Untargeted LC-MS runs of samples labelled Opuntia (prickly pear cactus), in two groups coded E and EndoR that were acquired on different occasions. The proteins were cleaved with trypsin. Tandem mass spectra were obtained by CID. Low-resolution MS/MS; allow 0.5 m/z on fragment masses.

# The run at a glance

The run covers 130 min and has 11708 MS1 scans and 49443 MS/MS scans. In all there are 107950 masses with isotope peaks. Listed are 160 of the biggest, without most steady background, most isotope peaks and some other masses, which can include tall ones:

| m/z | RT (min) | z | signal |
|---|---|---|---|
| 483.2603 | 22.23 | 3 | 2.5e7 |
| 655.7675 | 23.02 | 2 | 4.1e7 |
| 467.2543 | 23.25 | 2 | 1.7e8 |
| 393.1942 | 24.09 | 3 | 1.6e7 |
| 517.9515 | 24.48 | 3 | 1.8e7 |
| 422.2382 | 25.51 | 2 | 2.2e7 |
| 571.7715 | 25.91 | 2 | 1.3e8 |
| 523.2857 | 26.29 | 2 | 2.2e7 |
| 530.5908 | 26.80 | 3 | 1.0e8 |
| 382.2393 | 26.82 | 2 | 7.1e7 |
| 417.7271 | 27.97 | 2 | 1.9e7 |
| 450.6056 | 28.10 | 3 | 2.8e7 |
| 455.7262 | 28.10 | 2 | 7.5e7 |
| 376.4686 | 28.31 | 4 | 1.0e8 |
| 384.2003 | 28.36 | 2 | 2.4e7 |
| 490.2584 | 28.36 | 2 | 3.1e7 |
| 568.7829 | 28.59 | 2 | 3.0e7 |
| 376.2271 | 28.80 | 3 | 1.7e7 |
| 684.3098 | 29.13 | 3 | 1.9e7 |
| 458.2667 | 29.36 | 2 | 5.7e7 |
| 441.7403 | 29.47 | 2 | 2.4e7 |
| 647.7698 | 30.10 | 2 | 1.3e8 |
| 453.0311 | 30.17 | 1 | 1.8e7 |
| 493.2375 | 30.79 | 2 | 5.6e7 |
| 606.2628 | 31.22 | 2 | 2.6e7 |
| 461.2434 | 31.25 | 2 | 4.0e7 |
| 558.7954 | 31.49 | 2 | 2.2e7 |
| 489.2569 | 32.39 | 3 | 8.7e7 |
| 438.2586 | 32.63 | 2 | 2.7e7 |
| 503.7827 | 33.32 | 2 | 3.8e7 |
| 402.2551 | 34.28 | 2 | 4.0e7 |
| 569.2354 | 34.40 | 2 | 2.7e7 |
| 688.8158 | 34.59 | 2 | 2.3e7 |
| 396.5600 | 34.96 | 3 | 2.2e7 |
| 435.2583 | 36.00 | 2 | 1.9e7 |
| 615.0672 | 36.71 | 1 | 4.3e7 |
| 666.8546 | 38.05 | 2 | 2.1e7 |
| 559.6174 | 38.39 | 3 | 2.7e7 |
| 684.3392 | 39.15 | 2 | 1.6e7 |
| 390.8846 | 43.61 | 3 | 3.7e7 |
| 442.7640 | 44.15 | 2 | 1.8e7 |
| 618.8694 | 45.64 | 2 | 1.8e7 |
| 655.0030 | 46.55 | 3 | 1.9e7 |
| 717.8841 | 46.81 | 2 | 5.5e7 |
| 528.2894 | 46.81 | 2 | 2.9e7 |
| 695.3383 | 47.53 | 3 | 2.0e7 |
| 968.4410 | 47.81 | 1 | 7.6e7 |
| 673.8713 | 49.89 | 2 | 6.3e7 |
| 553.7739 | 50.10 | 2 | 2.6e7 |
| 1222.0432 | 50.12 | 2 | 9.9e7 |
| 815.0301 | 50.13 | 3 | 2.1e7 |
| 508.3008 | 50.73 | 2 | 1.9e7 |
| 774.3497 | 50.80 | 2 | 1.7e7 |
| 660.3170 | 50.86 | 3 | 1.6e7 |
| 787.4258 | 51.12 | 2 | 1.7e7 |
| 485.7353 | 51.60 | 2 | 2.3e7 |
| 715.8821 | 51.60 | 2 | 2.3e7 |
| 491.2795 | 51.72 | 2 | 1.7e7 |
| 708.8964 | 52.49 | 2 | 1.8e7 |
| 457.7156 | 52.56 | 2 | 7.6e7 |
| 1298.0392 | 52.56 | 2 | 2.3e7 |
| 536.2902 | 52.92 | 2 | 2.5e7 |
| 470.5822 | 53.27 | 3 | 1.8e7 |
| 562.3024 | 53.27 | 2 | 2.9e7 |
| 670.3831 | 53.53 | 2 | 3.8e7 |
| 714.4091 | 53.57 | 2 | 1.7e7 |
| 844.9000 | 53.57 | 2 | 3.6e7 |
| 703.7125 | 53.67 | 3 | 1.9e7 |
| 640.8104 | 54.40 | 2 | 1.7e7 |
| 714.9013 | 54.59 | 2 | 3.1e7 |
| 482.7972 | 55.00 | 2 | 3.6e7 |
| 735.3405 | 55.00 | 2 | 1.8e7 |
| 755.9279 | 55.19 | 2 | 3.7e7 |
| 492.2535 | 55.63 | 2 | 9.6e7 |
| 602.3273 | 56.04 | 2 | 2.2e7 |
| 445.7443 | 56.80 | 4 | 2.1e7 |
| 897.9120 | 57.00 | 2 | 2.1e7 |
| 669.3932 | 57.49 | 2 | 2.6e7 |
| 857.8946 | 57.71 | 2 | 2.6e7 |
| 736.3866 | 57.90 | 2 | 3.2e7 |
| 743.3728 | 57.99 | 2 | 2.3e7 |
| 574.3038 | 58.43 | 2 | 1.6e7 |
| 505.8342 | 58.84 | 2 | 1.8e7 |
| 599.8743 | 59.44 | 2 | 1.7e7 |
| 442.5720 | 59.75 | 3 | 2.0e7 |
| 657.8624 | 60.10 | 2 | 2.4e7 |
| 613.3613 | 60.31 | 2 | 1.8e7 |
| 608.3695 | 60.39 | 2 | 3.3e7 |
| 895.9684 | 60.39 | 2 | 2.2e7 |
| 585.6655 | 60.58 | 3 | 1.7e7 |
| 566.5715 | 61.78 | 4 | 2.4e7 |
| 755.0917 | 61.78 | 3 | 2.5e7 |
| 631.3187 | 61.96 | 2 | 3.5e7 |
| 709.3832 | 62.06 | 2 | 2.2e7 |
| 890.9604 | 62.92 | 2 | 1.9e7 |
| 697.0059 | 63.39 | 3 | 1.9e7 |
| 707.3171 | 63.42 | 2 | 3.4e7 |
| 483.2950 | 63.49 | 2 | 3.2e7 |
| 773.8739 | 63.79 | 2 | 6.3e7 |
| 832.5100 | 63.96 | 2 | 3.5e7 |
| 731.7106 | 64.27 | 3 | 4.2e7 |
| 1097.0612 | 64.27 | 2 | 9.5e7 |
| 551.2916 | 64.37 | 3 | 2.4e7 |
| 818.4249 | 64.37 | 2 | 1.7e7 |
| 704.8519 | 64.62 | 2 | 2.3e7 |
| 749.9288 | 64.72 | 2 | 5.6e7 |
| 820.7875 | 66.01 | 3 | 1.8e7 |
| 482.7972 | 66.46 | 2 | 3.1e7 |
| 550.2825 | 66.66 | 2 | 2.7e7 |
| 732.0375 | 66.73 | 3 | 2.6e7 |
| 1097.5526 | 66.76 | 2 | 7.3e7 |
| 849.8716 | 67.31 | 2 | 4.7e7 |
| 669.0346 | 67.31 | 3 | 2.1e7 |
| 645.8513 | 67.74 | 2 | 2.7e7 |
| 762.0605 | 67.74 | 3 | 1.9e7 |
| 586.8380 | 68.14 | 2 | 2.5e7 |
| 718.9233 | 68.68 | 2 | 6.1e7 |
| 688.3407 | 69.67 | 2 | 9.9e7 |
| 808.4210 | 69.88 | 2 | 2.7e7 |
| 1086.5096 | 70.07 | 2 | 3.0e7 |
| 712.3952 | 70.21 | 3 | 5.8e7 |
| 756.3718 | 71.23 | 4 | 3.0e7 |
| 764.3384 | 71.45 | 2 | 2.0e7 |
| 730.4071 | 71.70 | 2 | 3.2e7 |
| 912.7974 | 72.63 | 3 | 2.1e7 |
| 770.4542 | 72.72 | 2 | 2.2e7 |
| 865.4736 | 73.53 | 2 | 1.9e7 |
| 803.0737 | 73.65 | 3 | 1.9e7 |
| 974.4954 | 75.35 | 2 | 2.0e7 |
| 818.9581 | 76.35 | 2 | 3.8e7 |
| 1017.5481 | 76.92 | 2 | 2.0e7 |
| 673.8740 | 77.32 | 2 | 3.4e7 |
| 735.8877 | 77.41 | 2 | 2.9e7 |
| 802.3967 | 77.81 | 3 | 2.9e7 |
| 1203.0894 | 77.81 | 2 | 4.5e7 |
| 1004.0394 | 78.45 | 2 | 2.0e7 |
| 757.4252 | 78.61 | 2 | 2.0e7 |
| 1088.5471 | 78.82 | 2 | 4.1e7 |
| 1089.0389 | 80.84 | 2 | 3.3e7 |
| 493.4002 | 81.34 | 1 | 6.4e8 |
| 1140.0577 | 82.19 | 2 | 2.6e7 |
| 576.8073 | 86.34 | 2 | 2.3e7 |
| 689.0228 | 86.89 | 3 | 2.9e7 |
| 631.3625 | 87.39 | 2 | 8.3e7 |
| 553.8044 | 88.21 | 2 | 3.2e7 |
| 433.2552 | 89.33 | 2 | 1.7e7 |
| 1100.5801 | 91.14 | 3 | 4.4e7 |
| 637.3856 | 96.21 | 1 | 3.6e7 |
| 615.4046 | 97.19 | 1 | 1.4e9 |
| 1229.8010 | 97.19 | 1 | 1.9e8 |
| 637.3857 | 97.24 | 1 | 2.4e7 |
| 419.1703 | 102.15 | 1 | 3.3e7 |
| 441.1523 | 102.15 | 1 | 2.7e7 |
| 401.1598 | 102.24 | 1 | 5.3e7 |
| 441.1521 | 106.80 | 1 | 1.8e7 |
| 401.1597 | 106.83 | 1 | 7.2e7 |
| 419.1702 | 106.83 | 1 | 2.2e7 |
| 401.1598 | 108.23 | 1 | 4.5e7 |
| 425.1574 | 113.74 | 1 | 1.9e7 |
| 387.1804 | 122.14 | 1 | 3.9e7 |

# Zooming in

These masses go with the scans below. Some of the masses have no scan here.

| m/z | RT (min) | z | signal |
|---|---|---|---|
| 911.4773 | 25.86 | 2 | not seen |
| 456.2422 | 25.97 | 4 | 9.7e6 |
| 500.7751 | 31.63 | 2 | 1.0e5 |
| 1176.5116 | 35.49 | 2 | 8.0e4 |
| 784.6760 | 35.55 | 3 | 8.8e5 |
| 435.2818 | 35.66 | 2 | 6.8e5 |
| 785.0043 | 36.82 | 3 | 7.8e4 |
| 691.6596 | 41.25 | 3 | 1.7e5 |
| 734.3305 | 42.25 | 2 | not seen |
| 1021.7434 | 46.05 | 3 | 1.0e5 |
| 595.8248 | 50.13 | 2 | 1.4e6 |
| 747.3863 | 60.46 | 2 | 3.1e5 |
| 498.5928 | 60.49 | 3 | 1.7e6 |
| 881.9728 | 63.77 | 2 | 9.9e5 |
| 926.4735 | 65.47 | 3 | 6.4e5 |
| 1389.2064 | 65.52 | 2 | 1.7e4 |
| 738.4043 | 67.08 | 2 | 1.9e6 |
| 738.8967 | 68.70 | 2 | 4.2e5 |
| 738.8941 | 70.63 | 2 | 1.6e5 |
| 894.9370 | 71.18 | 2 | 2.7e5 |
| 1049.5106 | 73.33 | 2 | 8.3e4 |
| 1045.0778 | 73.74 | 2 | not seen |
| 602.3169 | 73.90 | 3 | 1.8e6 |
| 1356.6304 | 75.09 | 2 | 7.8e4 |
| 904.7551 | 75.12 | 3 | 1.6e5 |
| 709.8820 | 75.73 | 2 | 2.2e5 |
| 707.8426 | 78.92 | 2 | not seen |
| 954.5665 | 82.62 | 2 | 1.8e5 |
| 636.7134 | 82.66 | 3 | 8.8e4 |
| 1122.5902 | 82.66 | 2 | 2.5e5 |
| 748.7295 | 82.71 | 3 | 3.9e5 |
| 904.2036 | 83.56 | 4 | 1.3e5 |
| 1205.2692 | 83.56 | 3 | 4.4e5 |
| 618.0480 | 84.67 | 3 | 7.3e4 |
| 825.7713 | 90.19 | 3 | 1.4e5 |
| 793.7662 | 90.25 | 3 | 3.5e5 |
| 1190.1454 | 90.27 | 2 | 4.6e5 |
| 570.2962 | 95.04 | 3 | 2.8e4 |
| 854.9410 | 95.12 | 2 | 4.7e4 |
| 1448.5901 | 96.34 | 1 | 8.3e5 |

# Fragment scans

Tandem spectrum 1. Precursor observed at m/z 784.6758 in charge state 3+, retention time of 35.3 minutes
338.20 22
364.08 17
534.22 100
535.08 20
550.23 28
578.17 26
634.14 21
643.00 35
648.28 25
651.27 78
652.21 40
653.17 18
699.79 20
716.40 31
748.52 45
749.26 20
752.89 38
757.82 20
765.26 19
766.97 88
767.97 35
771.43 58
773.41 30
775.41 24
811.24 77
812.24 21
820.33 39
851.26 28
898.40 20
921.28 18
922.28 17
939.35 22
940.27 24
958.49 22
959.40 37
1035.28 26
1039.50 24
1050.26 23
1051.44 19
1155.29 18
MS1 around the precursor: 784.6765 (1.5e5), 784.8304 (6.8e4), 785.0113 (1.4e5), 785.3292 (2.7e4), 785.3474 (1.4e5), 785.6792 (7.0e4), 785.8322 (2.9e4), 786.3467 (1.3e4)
Fragment annotation: y4 at 550.23 | y9²⁺ at 578.17 | b11²⁺ at 643.00 | y5 at 651.27 | y5 13C at 652.21 | y11²⁺ at 716.40 | b13²⁺ at 771.43 | y6 at 811.24 | y6 13C at 812.24 | b14²⁺ at 851.26 | y7-H2O or b8 at 921.28 | y7 at 939.35 | b16²⁺ at 959.40 | y9 at 1155.29
Sequence: VKSEYNSLEFSEQC(cam)TNC(cam)EK (confidence 0.99)

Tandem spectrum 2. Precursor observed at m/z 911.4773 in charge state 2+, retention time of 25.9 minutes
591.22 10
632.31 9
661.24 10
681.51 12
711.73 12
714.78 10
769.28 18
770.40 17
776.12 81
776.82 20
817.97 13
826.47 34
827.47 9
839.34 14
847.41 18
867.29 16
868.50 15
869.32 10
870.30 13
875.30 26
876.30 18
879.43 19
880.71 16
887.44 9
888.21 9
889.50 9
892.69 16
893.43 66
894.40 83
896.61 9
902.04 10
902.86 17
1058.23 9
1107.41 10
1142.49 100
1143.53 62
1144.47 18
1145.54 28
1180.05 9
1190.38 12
Fragment annotation: y5 at 632.31 | y6 at 769.28 | y13²⁺ at 776.12 | y14²⁺ at 826.47 | b11 at 1190.38
Sequence: VATPEQAQEVHSELRK (confidence 0.90)

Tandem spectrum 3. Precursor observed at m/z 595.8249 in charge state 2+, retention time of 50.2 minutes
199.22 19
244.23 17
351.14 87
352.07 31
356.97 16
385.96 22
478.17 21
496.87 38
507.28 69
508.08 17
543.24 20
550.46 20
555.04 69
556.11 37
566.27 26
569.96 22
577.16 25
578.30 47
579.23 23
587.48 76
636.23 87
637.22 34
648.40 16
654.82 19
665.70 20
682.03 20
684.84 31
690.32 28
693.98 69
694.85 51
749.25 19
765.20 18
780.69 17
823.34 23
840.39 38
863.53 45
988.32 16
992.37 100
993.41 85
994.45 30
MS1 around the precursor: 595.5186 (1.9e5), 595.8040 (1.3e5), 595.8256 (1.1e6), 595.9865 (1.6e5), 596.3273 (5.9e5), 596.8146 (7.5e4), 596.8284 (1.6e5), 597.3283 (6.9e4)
Fragment annotation: b2 at 199.22 | y3 at 351.14 | y9²⁺ at 496.87 | y5 at 507.28 | y6 at 636.23 | y6 13C at 637.22 | y7 at 749.25 | b8-NH3 at 823.34 | b8 at 840.39 | y8 at 863.53 | y9 at 992.37
Sequence: VVENIEGVFGK (confidence 0.99)

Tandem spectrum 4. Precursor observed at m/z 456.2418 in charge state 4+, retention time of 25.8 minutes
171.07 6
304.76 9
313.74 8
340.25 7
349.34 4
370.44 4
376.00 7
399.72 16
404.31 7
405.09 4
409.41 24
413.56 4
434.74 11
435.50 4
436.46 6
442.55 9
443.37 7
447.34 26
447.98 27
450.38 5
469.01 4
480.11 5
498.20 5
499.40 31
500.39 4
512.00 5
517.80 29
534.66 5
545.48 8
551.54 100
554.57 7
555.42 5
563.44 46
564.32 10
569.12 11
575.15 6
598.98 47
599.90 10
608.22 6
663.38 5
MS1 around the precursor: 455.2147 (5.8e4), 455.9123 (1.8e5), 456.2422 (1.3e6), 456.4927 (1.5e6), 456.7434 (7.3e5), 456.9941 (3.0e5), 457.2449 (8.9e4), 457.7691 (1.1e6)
Fragment annotation: b2 at 171.07 | b6²⁺ at 313.74 | y10³⁺ at 399.72 | y7²⁺ at 434.74 | y11³⁺ at 442.55 | b5 at 498.20 | y8²⁺ at 499.40 | y13³⁺ at 517.80 | y4 at 545.48 | y14³⁺ at 551.54 | y9²⁺ at 563.44 | y10²⁺ at 598.98 | b6-H2O at 608.22
Sequence: VATPEQAQEVHSELRK (confidence 0.99)

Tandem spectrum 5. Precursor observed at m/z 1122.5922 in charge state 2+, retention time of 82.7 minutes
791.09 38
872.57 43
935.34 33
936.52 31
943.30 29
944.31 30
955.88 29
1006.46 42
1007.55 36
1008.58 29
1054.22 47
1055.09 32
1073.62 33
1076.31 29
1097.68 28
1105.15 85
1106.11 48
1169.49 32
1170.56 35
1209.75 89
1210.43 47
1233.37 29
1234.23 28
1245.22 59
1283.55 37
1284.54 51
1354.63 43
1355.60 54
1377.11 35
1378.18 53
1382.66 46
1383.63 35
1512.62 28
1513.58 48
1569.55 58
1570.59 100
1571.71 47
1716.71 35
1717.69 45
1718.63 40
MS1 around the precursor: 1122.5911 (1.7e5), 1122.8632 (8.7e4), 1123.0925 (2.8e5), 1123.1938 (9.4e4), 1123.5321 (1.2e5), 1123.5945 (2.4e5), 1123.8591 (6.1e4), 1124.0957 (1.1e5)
Fragment annotation: y9 at 935.34 | b10-H2O at 943.30 | y10 at 1006.46 | y11 at 1169.49 | y12 at 1283.55 | y13 at 1354.63 | y15 at 1512.62 | y16 at 1569.55 | y17 at 1716.71 | y17 13C at 1717.69
Sequence: VPVTMFGGTANYASALYLAAVK (confidence 0.90)

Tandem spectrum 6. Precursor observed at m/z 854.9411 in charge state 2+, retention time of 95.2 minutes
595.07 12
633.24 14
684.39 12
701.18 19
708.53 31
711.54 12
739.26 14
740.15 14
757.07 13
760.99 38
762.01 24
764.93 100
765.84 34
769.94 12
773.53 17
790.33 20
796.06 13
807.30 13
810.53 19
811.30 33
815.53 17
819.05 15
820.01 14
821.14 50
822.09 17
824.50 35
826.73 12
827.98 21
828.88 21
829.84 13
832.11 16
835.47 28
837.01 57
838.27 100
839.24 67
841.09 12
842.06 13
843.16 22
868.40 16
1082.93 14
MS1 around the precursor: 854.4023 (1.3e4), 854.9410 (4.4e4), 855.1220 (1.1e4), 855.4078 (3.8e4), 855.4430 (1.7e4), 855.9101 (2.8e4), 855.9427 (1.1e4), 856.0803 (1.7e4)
Fragment annotation: y7 at 739.26 | y14²⁺ at 760.99 | y15²⁺ at 826.73 | y8 at 868.40
Sequence: GMPLEVITEFFAAGAR (confidence 0.90)

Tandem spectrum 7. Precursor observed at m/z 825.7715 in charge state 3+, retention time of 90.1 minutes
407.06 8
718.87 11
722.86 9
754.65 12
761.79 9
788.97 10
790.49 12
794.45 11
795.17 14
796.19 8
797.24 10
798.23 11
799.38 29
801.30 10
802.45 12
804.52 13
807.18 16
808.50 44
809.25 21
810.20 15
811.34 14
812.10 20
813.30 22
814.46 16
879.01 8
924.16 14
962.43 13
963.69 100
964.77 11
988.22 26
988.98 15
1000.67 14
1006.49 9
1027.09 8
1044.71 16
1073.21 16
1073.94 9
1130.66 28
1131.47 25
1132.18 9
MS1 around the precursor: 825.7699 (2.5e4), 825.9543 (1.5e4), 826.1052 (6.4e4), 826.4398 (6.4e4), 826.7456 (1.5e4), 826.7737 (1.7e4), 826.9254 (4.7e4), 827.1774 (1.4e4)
Fragment annotation: y13²⁺ at 718.87 | y14²⁺ at 754.65 | y17²⁺ at 924.16 | y9-NH3 at 962.43 | y18²⁺ at 988.22 | y19²⁺ at 1044.71 | y20²⁺ at 1073.21 | y21²⁺ at 1130.66
Sequence: SQN(deam)GIQLLLAAEQEAQHIVNAAR (confidence 0.80); something unlisted (confidence 0.20)

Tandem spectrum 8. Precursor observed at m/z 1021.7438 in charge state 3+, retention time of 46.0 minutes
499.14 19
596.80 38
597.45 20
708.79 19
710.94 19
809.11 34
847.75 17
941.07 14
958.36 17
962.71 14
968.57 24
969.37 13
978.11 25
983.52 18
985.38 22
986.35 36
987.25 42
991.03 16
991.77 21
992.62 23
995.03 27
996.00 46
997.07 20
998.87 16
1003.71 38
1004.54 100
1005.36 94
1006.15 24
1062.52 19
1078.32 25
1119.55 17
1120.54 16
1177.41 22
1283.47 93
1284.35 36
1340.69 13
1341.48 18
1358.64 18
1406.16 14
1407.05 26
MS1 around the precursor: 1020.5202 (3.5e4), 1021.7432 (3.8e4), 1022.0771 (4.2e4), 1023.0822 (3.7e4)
Fragment annotation: none made
Sequence: no confident match

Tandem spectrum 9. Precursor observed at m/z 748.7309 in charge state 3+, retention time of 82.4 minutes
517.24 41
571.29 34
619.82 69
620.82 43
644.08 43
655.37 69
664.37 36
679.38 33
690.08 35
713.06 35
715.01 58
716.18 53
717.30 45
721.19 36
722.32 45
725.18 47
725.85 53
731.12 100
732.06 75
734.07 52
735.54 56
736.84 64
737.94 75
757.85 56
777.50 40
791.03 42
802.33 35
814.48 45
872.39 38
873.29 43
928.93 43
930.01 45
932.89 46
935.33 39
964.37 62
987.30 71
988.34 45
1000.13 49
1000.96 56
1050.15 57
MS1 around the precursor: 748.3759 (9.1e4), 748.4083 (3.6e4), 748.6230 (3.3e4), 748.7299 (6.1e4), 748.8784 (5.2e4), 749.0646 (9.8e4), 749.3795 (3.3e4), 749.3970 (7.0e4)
Fragment annotation: b12²⁺ at 619.82 | b13²⁺ at 655.37 | y6 at 664.37 | y7 at 777.50 | b16²⁺ at 791.03 | b17²⁺ or b9-H2O at 872.39 | b18²⁺ at 928.93 | b20²⁺ at 1000.13
Sequence: VPVTMFGGTANYASALYLAAVK (confidence 0.60); something unlisted (confidence 0.40)

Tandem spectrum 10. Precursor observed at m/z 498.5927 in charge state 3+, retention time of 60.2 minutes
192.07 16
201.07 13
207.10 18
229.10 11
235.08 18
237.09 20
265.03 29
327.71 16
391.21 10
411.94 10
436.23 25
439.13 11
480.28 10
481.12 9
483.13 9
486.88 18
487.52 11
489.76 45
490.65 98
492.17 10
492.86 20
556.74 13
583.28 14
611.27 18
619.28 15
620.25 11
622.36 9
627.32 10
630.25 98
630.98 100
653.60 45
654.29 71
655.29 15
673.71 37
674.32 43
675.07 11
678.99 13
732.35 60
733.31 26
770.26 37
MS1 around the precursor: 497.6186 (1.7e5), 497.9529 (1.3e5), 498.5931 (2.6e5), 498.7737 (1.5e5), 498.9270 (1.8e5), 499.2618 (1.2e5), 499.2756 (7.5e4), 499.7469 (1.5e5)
Fragment annotation: a2 at 207.10 | y2-NH3 at 229.10 | b2 at 235.08 | y6²⁺ at 327.71 | b9-H2O²⁺ at 490.65 | y9²⁺ at 492.17 | y10²⁺ or b10²⁺ at 556.74 | y5 at 583.28 | y11²⁺ at 630.25 | y6 at 654.29 | y6 13C at 655.29 | y12²⁺ at 673.71
Sequence: FSFEETVASLHVK (confidence 0.99)

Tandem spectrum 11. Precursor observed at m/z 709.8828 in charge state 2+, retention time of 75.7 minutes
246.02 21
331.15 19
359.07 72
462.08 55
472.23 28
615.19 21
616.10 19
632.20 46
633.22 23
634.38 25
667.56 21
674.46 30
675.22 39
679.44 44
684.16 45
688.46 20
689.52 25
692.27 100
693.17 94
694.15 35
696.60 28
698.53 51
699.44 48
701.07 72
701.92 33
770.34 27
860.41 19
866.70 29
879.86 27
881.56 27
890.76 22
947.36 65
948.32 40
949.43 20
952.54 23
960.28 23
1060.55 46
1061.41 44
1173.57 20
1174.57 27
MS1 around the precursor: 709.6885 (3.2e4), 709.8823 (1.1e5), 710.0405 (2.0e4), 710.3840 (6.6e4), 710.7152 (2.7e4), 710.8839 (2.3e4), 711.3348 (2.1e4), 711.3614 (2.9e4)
Fragment annotation: b2 at 246.02 | a3 at 331.15 | b3 at 359.07 | y4 at 462.08 | b4 at 472.23 | y6-NH3 at 615.19 | y6 at 632.20 | y6 13C at 633.22 | b6 at 674.46 | prec-H2O²⁺ at 701.07 | b7-NH3 at 770.34 | y8 at 860.41 | y9 at 947.36 | y9 13C at 948.32 | y10 at 1060.55 | y11 at 1173.57
Sequence: NMLLSDLGIDLSK (confidence 0.99)

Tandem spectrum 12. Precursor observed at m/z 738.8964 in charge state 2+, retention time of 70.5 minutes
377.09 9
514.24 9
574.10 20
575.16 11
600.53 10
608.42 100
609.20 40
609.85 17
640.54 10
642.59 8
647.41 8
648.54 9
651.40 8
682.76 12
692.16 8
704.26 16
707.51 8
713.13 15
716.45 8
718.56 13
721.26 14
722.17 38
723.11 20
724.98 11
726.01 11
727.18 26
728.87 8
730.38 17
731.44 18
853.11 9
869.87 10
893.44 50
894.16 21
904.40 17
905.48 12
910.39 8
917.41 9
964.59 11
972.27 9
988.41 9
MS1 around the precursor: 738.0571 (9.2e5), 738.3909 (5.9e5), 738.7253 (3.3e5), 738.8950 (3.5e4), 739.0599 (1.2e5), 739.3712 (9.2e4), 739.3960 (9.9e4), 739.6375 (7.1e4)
Fragment annotation: none made
Sequence: unassigned

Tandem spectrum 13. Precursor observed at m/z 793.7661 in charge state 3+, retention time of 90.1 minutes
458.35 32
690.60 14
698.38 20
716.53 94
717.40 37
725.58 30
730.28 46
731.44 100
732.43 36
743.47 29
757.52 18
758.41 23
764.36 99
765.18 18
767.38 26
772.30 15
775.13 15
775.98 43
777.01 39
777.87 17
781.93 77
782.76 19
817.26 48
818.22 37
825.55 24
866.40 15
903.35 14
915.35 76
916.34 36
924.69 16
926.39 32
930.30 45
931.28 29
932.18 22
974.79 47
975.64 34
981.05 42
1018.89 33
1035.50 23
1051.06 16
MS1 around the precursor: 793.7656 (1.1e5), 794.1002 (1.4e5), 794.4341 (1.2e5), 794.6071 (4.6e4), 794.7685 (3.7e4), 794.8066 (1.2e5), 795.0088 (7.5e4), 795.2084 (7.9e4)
Fragment annotation: b14-H2O²⁺ at 716.53 | b14²⁺ at 725.58 | y6 at 730.28 | b15²⁺ at 781.93 | y7 at 817.26 | b16²⁺ at 825.55 | y17²⁺ at 924.69 | y8 at 930.30 | y8 13C at 931.28
Sequence: FVSVVSFVPSLSTVLSPETVER (confidence 0.60); something unlisted (confidence 0.40)

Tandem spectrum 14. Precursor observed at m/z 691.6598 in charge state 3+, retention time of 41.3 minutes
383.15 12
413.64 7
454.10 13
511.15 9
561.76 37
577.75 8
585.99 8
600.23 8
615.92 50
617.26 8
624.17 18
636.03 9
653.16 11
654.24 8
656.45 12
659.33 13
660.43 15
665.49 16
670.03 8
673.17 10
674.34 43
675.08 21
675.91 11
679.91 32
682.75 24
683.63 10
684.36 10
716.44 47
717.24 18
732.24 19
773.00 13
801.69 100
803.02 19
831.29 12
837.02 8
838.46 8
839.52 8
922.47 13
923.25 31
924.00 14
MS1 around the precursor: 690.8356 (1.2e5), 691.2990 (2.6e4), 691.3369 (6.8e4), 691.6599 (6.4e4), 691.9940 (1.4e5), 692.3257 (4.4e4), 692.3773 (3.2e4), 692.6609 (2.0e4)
Fragment annotation: b4-H2O at 383.15 | y7²⁺ at 413.64 | b5-H2O at 454.10 | b6-H2O at 511.15 | y11²⁺ or y18³⁺ at 615.92 | b13²⁺ or b7-H2O at 624.17 | y12²⁺ at 659.33 | y13²⁺ at 716.44 | y14²⁺ at 773.00 | y15²⁺ at 801.69 | y16²⁺ at 837.02 | y18²⁺ at 923.25
Sequence: EVN(deam)GAGINSSFAVHQDVDGR (confidence 0.85); something unlisted (confidence 0.15)

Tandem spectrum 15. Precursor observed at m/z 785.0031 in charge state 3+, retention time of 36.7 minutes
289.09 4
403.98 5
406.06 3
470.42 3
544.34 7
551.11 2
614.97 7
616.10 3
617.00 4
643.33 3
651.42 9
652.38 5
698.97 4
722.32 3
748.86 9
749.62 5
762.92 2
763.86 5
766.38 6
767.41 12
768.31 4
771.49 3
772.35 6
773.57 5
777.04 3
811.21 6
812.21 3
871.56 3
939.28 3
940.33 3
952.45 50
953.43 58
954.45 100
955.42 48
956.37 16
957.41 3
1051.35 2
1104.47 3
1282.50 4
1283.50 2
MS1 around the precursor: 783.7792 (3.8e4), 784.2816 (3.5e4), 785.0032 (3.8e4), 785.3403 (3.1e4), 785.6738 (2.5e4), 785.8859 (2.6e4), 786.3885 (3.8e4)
Against scan 1, the neutral mass is about 0.98 Da heavier. Shared peaks include scan 1's y5, y6 and y7.
Fragment annotation: y7²⁺ at 470.42 | y5 at 651.42 | b12-H2O²⁺ at 698.97 | b6 at 722.32 | b13-H2O²⁺ at 762.92 | y6 at 811.21 | y6 13C at 812.21 | y7 at 939.28
Sequence: VKSEYN(deam)SLEFSEQC(cam)TNC(cam)EK (confidence 0.70); VKSEYNSLEFSEQC(cam)TN(deam)C(cam)EK (confidence 0.10); VKSEYNSLEFSEQ(deam)C(cam)TNC(cam)EK (confidence 0.05); something unlisted (confidence 0.15)
The fragments leave the site open.

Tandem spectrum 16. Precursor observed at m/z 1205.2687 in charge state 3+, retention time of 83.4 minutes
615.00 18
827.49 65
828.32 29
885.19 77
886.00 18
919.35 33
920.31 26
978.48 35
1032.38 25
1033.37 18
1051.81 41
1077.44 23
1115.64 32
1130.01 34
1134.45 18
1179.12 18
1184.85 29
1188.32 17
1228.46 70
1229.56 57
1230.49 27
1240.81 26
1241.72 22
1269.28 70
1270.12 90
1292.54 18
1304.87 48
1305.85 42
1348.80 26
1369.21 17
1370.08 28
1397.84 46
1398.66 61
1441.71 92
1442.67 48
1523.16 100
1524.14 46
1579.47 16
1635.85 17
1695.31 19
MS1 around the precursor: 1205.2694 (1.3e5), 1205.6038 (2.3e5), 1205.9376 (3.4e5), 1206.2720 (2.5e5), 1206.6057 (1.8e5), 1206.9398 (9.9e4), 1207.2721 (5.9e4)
Fragment annotation: y12²⁺ at 615.00 | y16²⁺ at 827.49 | y17²⁺ at 885.19 | y9 at 919.35 | y18²⁺ at 978.48 | y10 at 1032.38 | y10 13C at 1033.37 | y19²⁺ at 1051.81 | b10 at 1077.44 | y20²⁺ at 1115.64 | y31³⁺ at 1130.01 | b11 at 1134.45 | b21-H2O²⁺ at 1184.85 | y21-H2O²⁺ at 1188.32 | y12 at 1228.46 | y12 13C at 1229.56 | y22²⁺ at 1240.81 | y23²⁺ at 1269.28 | y24²⁺ at 1304.87 | y25²⁺ at 1369.21 | y26²⁺ at 1397.84 | y28²⁺ at 1523.16 | y29²⁺ at 1579.47
Sequence: LITELYSGEAGSYQFWDPSKLPVLGEC(cam)NIGAAK (confidence 0.99)

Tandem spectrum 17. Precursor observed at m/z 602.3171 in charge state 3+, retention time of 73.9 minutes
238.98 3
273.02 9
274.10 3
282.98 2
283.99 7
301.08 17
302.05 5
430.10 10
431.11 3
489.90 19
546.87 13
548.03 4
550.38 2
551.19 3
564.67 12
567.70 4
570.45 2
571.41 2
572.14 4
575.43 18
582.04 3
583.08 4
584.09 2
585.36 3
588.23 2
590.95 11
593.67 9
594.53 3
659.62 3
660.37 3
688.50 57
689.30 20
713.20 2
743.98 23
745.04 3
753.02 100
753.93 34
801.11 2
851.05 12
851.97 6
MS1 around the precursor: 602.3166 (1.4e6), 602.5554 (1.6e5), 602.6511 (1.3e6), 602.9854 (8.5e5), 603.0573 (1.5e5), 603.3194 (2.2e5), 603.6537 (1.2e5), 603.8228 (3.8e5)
Fragment annotation: a2 at 273.02 | b2 at 301.08 | b3 at 430.10 | b3 13C at 431.11 | y8²⁺ at 489.90 | y9²⁺ at 546.87 | y14³⁺ at 564.67 | y12²⁺ at 688.50 | y13-H2O²⁺ at 743.98 | y13²⁺ at 753.02
Sequence: NWEGLLNPLHDDLLR (confidence 0.90)

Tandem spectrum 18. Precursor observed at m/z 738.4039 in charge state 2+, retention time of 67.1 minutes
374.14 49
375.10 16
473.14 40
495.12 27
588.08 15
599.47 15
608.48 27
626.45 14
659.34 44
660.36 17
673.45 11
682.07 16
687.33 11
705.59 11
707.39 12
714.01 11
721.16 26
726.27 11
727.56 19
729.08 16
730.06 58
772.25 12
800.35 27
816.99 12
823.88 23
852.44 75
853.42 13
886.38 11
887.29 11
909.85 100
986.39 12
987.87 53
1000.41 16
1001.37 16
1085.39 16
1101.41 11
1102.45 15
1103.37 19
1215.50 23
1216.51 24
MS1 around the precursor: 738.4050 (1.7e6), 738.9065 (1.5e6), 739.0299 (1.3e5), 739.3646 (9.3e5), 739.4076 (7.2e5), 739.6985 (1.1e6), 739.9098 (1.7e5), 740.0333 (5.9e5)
Fragment annotation: y3 at 374.14 | b3 at 375.10 | y4 at 473.14 | y10²⁺ at 608.48 | y5 at 659.34 | y5 13C at 660.36 | y6 at 772.25 | b7-NH3 at 800.35 | y7 at 886.38 | b8-NH3 at 986.39 | y8 at 1000.41 | b9-NH3 at 1085.39 | y9 at 1101.41 | b9 at 1102.45 | y10 at 1215.50 | b10 at 1216.51
Sequence: IFNTNNLWVNLK (confidence 0.99)

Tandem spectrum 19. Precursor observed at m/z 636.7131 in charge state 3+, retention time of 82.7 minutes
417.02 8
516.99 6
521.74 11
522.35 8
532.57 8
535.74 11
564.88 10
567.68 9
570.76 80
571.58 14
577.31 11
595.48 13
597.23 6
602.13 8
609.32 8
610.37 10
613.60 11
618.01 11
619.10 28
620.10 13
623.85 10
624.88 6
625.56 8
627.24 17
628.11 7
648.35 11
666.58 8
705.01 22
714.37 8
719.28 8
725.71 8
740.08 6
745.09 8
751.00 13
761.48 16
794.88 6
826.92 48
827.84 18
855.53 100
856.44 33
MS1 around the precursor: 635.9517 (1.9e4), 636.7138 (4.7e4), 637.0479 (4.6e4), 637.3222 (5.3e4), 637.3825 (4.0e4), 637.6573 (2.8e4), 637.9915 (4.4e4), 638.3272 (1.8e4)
Fragment annotation: y10²⁺ at 521.74 | y5 at 577.31 | b12²⁺ at 595.48 | y6 at 648.35 | b14²⁺ at 666.58 | y7 at 719.28 | b8-H2O at 761.48 | y17²⁺ at 855.53
Sequence: VVPLPSSVSPIIAASVMLK (confidence 0.90)

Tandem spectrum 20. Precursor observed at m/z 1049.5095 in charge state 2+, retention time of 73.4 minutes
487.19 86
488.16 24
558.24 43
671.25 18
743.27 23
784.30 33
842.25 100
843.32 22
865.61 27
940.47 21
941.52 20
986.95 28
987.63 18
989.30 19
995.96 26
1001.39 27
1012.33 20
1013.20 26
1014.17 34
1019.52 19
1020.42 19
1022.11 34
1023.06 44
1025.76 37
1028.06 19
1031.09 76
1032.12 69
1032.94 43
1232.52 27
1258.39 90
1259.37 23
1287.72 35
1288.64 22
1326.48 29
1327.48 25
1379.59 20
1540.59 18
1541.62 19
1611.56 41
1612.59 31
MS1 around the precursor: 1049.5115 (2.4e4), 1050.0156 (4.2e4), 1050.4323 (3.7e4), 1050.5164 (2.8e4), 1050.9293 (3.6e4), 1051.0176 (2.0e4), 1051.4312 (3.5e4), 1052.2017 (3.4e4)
Fragment annotation: y4 at 487.19 | y4 13C at 488.16 | y5 at 558.24 | y6 at 671.25 | y7 at 784.30 | y9 at 940.47 | b9-NH3 at 1012.33 | y11 at 1232.52 | y12 at 1379.59 | b14 at 1540.59 | b14 13C at 1541.62 | b15 at 1611.56 | b15 13C at 1612.59
Sequence: FEDAANAFYEGVLLAPENK (confidence 0.90)

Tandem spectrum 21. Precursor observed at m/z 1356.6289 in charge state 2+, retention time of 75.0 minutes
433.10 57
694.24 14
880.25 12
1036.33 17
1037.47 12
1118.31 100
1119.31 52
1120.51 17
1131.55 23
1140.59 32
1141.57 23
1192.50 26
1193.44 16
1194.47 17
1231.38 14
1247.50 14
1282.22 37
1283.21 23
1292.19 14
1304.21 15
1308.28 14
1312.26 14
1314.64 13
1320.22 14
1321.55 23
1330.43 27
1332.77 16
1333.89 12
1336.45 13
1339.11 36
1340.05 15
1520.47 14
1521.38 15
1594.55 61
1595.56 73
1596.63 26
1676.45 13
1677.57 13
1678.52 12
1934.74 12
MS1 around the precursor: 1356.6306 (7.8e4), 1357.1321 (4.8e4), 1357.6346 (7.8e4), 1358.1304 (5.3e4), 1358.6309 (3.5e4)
Fragment annotation: y4 at 433.10 | b6 at 694.24 | b8 at 880.25 | b10 at 1036.33 | b10 13C at 1037.47 | y11 at 1118.31 | y11 13C at 1119.31 | b22-H2O²⁺ at 1131.55 | b22²⁺ at 1140.59 | b12 at 1192.50 | b12 13C at 1193.44 | y12 at 1231.38 | b25²⁺ at 1282.22 | y14 at 1520.47 | y14 13C at 1521.38 | b15 at 1594.55 | b15 13C at 1595.56 | y16 at 1676.45 | y16 13C at 1677.57 | b19 at 1934.74
Sequence: C(cam)VAHLIGEGVGVC(cam)ELPAGDTMLPGEM (confidence 0.90)

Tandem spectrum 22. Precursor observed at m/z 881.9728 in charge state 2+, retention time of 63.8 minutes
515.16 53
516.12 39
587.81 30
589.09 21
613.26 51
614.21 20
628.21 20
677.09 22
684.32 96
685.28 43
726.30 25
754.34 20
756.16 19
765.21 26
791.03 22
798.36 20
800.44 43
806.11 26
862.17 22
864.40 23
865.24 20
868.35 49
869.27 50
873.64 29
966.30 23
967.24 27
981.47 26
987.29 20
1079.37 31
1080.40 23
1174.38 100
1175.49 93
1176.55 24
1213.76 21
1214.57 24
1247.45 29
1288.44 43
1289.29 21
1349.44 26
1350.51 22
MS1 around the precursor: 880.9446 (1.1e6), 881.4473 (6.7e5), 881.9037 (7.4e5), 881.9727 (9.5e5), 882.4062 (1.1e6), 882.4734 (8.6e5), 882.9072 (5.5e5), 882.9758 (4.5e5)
Fragment annotation: y6 at 613.26 | y6 13C at 614.21 | y7 at 684.32 | y7 13C at 685.28 | b6-NH3 at 765.21 | y9 at 868.35 | b8 at 966.30 | y10 at 981.47 | b9 at 1079.37 | b9 13C at 1080.40 | b12 at 1349.44 | b12 13C at 1350.51
Sequence: FIYDQDIAIAAQGPIK (confidence 0.90)

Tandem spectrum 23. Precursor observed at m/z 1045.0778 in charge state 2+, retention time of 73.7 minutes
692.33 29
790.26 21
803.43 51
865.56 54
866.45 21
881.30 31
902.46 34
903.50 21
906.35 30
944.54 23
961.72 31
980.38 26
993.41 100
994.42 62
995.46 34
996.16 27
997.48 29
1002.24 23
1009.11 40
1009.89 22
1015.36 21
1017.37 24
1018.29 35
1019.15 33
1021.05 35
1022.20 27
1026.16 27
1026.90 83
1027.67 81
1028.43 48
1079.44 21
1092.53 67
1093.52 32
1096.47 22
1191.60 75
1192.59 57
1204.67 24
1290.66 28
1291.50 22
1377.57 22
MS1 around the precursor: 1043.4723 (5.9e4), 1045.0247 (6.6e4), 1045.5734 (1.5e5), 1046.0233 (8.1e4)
Fragment annotation: y6 at 692.33 | y15²⁺ at 803.43 | y8 at 906.35 | b9-NH3 at 980.38 | y9 at 993.41 | y9 13C at 994.42 | b9 at 997.48 | b10-NH3 at 1079.44 | y10 at 1092.53 | y10 13C at 1093.52 | b10 at 1096.47 | y11 at 1191.60 | y11 13C at 1192.59 | y12 at 1290.66 | y12 13C at 1291.50 | y13 at 1377.57
Sequence: LQELNNSVVVSTLTTELTK (confidence 0.90)

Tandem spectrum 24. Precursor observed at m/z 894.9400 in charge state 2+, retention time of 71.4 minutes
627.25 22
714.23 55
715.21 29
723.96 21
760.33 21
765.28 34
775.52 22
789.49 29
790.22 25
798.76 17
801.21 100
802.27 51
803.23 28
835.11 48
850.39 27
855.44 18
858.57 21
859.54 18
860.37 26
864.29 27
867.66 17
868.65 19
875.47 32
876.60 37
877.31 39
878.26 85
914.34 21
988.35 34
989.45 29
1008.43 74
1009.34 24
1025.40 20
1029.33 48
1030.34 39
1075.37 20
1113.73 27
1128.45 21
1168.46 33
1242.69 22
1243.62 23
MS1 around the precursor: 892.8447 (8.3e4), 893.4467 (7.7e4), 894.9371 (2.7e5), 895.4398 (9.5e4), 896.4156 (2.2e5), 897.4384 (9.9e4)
Fragment annotation: y5 at 627.25 | y6 at 714.23 | y6 13C at 715.21 | b7 at 760.33 | y7 at 801.21 | y7 13C at 802.27 | b8 at 875.47 | y8 at 914.34 | b9 at 988.35 | y9 at 1029.33 | y9 13C at 1030.34 | b10 at 1075.37 | y10 at 1128.45
Sequence: AILSEFVDISSYDSSR (confidence 0.99)

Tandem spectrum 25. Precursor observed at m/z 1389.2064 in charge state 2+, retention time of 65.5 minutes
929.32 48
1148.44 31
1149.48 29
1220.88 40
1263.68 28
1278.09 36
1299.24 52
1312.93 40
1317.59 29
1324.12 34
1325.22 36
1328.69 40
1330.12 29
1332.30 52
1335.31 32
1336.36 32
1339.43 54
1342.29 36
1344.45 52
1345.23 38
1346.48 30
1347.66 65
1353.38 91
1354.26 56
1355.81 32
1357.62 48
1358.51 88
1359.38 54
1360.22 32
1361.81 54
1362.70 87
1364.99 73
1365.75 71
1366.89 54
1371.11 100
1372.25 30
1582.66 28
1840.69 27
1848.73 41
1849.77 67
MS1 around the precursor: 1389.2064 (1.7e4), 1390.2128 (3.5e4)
Fragment annotation: b8 at 929.32 | y11 at 1220.88 | y24²⁺ at 1325.22 | b12 at 1357.62 | b17 at 1840.69 | y17 at 1848.73
Sequence: KQETVEDVPC(cam)GNTVALVGLDQYITK (confidence 0.90)

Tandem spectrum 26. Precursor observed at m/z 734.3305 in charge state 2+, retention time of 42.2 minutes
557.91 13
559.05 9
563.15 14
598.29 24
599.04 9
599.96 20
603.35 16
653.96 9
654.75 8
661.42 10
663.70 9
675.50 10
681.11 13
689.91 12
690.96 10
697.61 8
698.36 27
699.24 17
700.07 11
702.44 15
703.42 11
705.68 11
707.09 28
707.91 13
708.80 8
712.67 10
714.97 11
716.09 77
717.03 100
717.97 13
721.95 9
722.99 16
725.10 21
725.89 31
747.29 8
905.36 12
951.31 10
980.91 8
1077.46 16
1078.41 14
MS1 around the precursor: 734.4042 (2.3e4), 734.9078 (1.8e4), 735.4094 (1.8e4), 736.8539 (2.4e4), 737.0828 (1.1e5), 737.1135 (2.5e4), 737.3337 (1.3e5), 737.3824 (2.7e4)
Fragment annotation: y4 at 563.15 | prec-H2O²⁺ at 725.10 | y6 at 747.29 | b9 at 905.36
Sequence: SPSGNDYLAEVC(cam)R (confidence 0.60); something unlisted (confidence 0.40)

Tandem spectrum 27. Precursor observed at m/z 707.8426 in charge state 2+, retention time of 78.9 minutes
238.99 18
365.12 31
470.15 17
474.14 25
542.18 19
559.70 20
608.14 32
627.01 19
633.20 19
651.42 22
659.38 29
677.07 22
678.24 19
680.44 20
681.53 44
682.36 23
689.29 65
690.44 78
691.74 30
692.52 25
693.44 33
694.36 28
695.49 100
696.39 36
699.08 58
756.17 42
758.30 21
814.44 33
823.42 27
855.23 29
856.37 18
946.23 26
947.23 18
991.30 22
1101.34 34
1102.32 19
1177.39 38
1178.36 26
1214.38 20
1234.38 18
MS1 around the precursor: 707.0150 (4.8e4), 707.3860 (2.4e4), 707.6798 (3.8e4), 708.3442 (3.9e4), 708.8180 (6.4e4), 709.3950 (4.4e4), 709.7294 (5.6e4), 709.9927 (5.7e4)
Fragment annotation: y3 at 365.12 | b5-H2O at 542.18 | y10²⁺ at 608.14 | y5 at 627.01 | b6 at 659.38 | prec-H2O²⁺ at 699.08 | y6 at 756.17 | y7 at 855.23 | y7 13C at 856.37 | y9 at 1101.34 | y9 13C at 1102.32 | y10 at 1214.38
Sequence: VTIDMVEMMFAK (confidence 0.99)

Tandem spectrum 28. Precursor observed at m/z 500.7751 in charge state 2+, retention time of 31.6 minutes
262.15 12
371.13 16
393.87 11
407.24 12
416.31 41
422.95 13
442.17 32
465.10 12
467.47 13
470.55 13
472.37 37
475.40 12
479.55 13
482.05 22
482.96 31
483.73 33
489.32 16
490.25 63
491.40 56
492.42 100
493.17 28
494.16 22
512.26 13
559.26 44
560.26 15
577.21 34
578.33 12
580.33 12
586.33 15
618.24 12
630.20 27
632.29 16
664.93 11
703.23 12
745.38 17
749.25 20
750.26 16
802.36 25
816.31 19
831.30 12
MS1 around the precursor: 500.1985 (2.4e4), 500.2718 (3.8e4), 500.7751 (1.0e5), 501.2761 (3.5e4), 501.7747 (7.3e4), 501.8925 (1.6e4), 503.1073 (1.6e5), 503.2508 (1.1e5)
Fragment annotation: b4 at 371.13 | b5 at 442.17 | y5 at 559.26 | y5 13C at 560.26 | y6 at 630.20 | y8 at 816.31
Sequence: LADAAGDVIR (confidence 0.55); IADAGADIVR (confidence 0.35)
Another sequence also explains some of the peaks.

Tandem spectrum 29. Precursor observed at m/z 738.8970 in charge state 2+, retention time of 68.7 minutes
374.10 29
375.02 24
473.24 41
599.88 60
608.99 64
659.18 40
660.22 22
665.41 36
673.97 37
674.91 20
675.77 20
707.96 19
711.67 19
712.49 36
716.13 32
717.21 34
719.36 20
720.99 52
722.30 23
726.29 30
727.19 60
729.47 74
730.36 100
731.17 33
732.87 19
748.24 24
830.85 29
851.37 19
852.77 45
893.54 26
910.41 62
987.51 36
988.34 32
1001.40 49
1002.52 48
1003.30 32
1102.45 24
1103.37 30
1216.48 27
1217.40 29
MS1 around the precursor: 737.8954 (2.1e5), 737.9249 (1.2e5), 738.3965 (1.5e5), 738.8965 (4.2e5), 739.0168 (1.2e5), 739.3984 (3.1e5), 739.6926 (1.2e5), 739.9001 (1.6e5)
Against scan 18, this peptide measures about 0.99 Da heavier. The peaks in common include that scan's b3, y3, y4 and y5.
Fragment annotation: y3 at 374.10 | b3 at 375.02 | y4 at 473.24 | y10²⁺ at 608.99 | y5 at 659.18 | y5 13C at 660.22 | prec-H2O²⁺ at 729.47 | y8 at 1001.40 | y9 at 1102.45 | b9 at 1103.37 | y10 at 1216.48 | b10 at 1217.40
Sequence: IFNTN(deam)NLWVNLK (confidence 0.50); IFNTNN(deam)LWVNLK (confidence 0.45)
The fragments leave the site open.

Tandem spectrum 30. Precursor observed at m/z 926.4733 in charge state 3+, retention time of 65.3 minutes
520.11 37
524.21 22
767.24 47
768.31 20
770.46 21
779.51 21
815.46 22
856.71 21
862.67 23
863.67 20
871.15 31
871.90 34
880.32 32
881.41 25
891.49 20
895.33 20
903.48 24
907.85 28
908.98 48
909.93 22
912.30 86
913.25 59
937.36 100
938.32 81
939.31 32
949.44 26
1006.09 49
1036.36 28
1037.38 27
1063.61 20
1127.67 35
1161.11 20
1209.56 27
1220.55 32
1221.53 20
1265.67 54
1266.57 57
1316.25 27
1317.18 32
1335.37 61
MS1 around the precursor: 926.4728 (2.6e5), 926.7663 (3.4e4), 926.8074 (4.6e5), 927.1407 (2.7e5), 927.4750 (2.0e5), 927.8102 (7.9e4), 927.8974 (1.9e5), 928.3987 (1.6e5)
Fragment annotation: y4 at 524.21 | y6 at 767.24 | y6 13C at 768.31 | b14-H2O²⁺ at 770.46 | b14²⁺ at 779.51 | b16²⁺ at 871.90 | y7 at 880.32 | y8 at 937.36 | b18²⁺ at 949.44 | b19²⁺ at 1006.09 | y9 at 1036.36 | b20²⁺ at 1063.61 | b21²⁺ at 1127.67 | b22²⁺ at 1209.56 | y11 at 1220.55 | y11 13C at 1221.53 | b23²⁺ at 1265.67 | b24²⁺ or y24-H2O²⁺ at 1316.25
Sequence: KQETVEDVPC(cam)GNTVALVGLDQYITK (confidence 0.90)

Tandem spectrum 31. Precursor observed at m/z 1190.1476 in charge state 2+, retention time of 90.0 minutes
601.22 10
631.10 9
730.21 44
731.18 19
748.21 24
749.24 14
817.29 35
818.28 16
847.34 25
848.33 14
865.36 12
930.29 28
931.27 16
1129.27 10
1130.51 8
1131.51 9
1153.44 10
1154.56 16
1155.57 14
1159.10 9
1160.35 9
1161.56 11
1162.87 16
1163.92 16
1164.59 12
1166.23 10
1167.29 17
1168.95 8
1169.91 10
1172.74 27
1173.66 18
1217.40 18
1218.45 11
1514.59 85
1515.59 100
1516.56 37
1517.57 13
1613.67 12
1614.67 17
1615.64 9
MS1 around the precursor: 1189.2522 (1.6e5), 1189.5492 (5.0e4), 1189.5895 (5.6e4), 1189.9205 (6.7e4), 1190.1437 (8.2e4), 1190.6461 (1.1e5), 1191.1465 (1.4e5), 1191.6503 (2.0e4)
Fragment annotation: b6-H2O at 601.22 | y6 at 730.21 | y6 13C at 731.18 | b7-H2O at 748.21 | b7-H2O 13C at 749.24 | y7 at 817.29 | y7 13C at 818.28 | b8-H2O at 847.34 | b8-H2O 13C at 848.33 | b8 at 865.36 | y8 at 930.29 | y8 13C at 931.27 | y11 at 1217.40 | y11 13C at 1218.45 | y14 at 1514.59 | y14 13C at 1515.59 | y15 at 1613.67
Sequence: FVSVVSFVPSLSTVLSPETVER (confidence 0.90)

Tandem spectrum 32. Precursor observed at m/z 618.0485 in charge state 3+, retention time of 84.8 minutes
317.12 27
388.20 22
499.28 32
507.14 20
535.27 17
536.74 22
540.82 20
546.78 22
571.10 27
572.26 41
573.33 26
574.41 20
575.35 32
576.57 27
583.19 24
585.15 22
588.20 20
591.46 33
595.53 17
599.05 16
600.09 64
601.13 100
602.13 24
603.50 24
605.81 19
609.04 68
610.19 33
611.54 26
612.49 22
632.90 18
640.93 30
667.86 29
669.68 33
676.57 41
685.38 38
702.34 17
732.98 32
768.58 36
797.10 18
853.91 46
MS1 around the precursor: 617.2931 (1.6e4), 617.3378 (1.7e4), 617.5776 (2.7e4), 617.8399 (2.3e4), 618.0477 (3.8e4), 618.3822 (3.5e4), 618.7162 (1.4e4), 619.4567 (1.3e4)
Fragment annotation: y3 at 317.12 | y4 at 388.20 | y6 at 572.26 | b12²⁺ at 640.93 | b13²⁺ at 676.57 | y7 at 685.38 | b14²⁺ at 732.98 | b15²⁺ at 768.58 | b16²⁺ or y16-H2O²⁺ at 797.10 | b17²⁺ at 853.91
Sequence: KLNEGIVQATLLALAGLK (confidence 0.45); KLNEGLVQATLLALAGLK (confidence 0.45)
I/L variants: identical fragment masses.

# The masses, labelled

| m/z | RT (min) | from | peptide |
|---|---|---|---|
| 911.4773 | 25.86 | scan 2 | VATPEQAQEVHSELRK |
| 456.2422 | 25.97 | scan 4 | VATPEQAQEVHSELRK |
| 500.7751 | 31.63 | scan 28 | LADAAGDVIR (uncertain) |
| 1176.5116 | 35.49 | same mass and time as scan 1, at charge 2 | VKSEYNSLEFSEQC(cam)TNC(cam)EK |
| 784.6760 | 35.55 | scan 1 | VKSEYNSLEFSEQC(cam)TNC(cam)EK |
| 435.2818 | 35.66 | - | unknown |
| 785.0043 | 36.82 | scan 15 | VKSEYN(deam)SLEFSEQC(cam)TNC(cam)EK (site uncertain) |
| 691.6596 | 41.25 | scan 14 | EVN(deam)GAGINSSFAVHQDVDGR |
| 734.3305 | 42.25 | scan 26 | SPSGNDYLAEVC(cam)R (uncertain) |
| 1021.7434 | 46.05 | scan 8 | unknown |
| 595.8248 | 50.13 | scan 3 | VVENIEGVFGK |
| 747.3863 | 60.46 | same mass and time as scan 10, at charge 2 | FSFEETVASLHVK |
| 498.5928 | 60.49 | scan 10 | FSFEETVASLHVK |
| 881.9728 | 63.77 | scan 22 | FIYDQDIAIAAQGPIK |
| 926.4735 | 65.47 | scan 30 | KQETVEDVPC(cam)GNTVALVGLDQYITK |
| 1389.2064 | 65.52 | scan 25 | KQETVEDVPC(cam)GNTVALVGLDQYITK |
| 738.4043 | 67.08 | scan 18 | IFNTNNLWVNLK |
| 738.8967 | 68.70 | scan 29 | IFNTN(deam)NLWVNLK (site uncertain) |
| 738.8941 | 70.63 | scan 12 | unknown |
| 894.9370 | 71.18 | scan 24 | AILSEFVDISSYDSSR |
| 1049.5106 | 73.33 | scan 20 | FEDAANAFYEGVLLAPENK |
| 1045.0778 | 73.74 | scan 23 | LQELNNSVVVSTLTTELTK |
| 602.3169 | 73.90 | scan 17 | NWEGLLNPLHDDLLR |
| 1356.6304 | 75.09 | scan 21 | C(cam)VAHLIGEGVGVC(cam)ELPAGDTMLPGEM |
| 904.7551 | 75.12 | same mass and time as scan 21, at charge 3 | C(cam)VAHLIGEGVGVC(cam)ELPAGDTMLPGEM |
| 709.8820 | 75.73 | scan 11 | NMLLSDLGIDLSK |
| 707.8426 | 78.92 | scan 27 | VTIDMVEMMFAK |
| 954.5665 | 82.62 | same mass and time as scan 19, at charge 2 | VVPLPSSVSPIIAASVMLK |
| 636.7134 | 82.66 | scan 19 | VVPLPSSVSPIIAASVMLK |
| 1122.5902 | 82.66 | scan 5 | VPVTMFGGTANYASALYLAAVK |
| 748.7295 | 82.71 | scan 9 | VPVTMFGGTANYASALYLAAVK (uncertain) |
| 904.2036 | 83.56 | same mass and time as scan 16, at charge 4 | LITELYSGEAGSYQFWDPSKLPVLGEC(cam)NIGAAK |
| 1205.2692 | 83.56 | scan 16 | LITELYSGEAGSYQFWDPSKLPVLGEC(cam)NIGAAK |
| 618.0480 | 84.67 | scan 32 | KLNEGIVQATLLALAGLK (I or L uncertain) |
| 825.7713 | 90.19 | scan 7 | SQN(deam)GIQLLLAAEQEAQHIVNAAR (uncertain) |
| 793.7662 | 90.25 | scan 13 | FVSVVSFVPSLSTVLSPETVER (uncertain) |
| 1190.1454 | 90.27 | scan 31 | FVSVVSFVPSLSTVLSPETVER |
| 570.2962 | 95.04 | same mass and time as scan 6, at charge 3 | GMPLEVITEFFAAGAR |
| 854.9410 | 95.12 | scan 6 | GMPLEVITEFFAAGAR |
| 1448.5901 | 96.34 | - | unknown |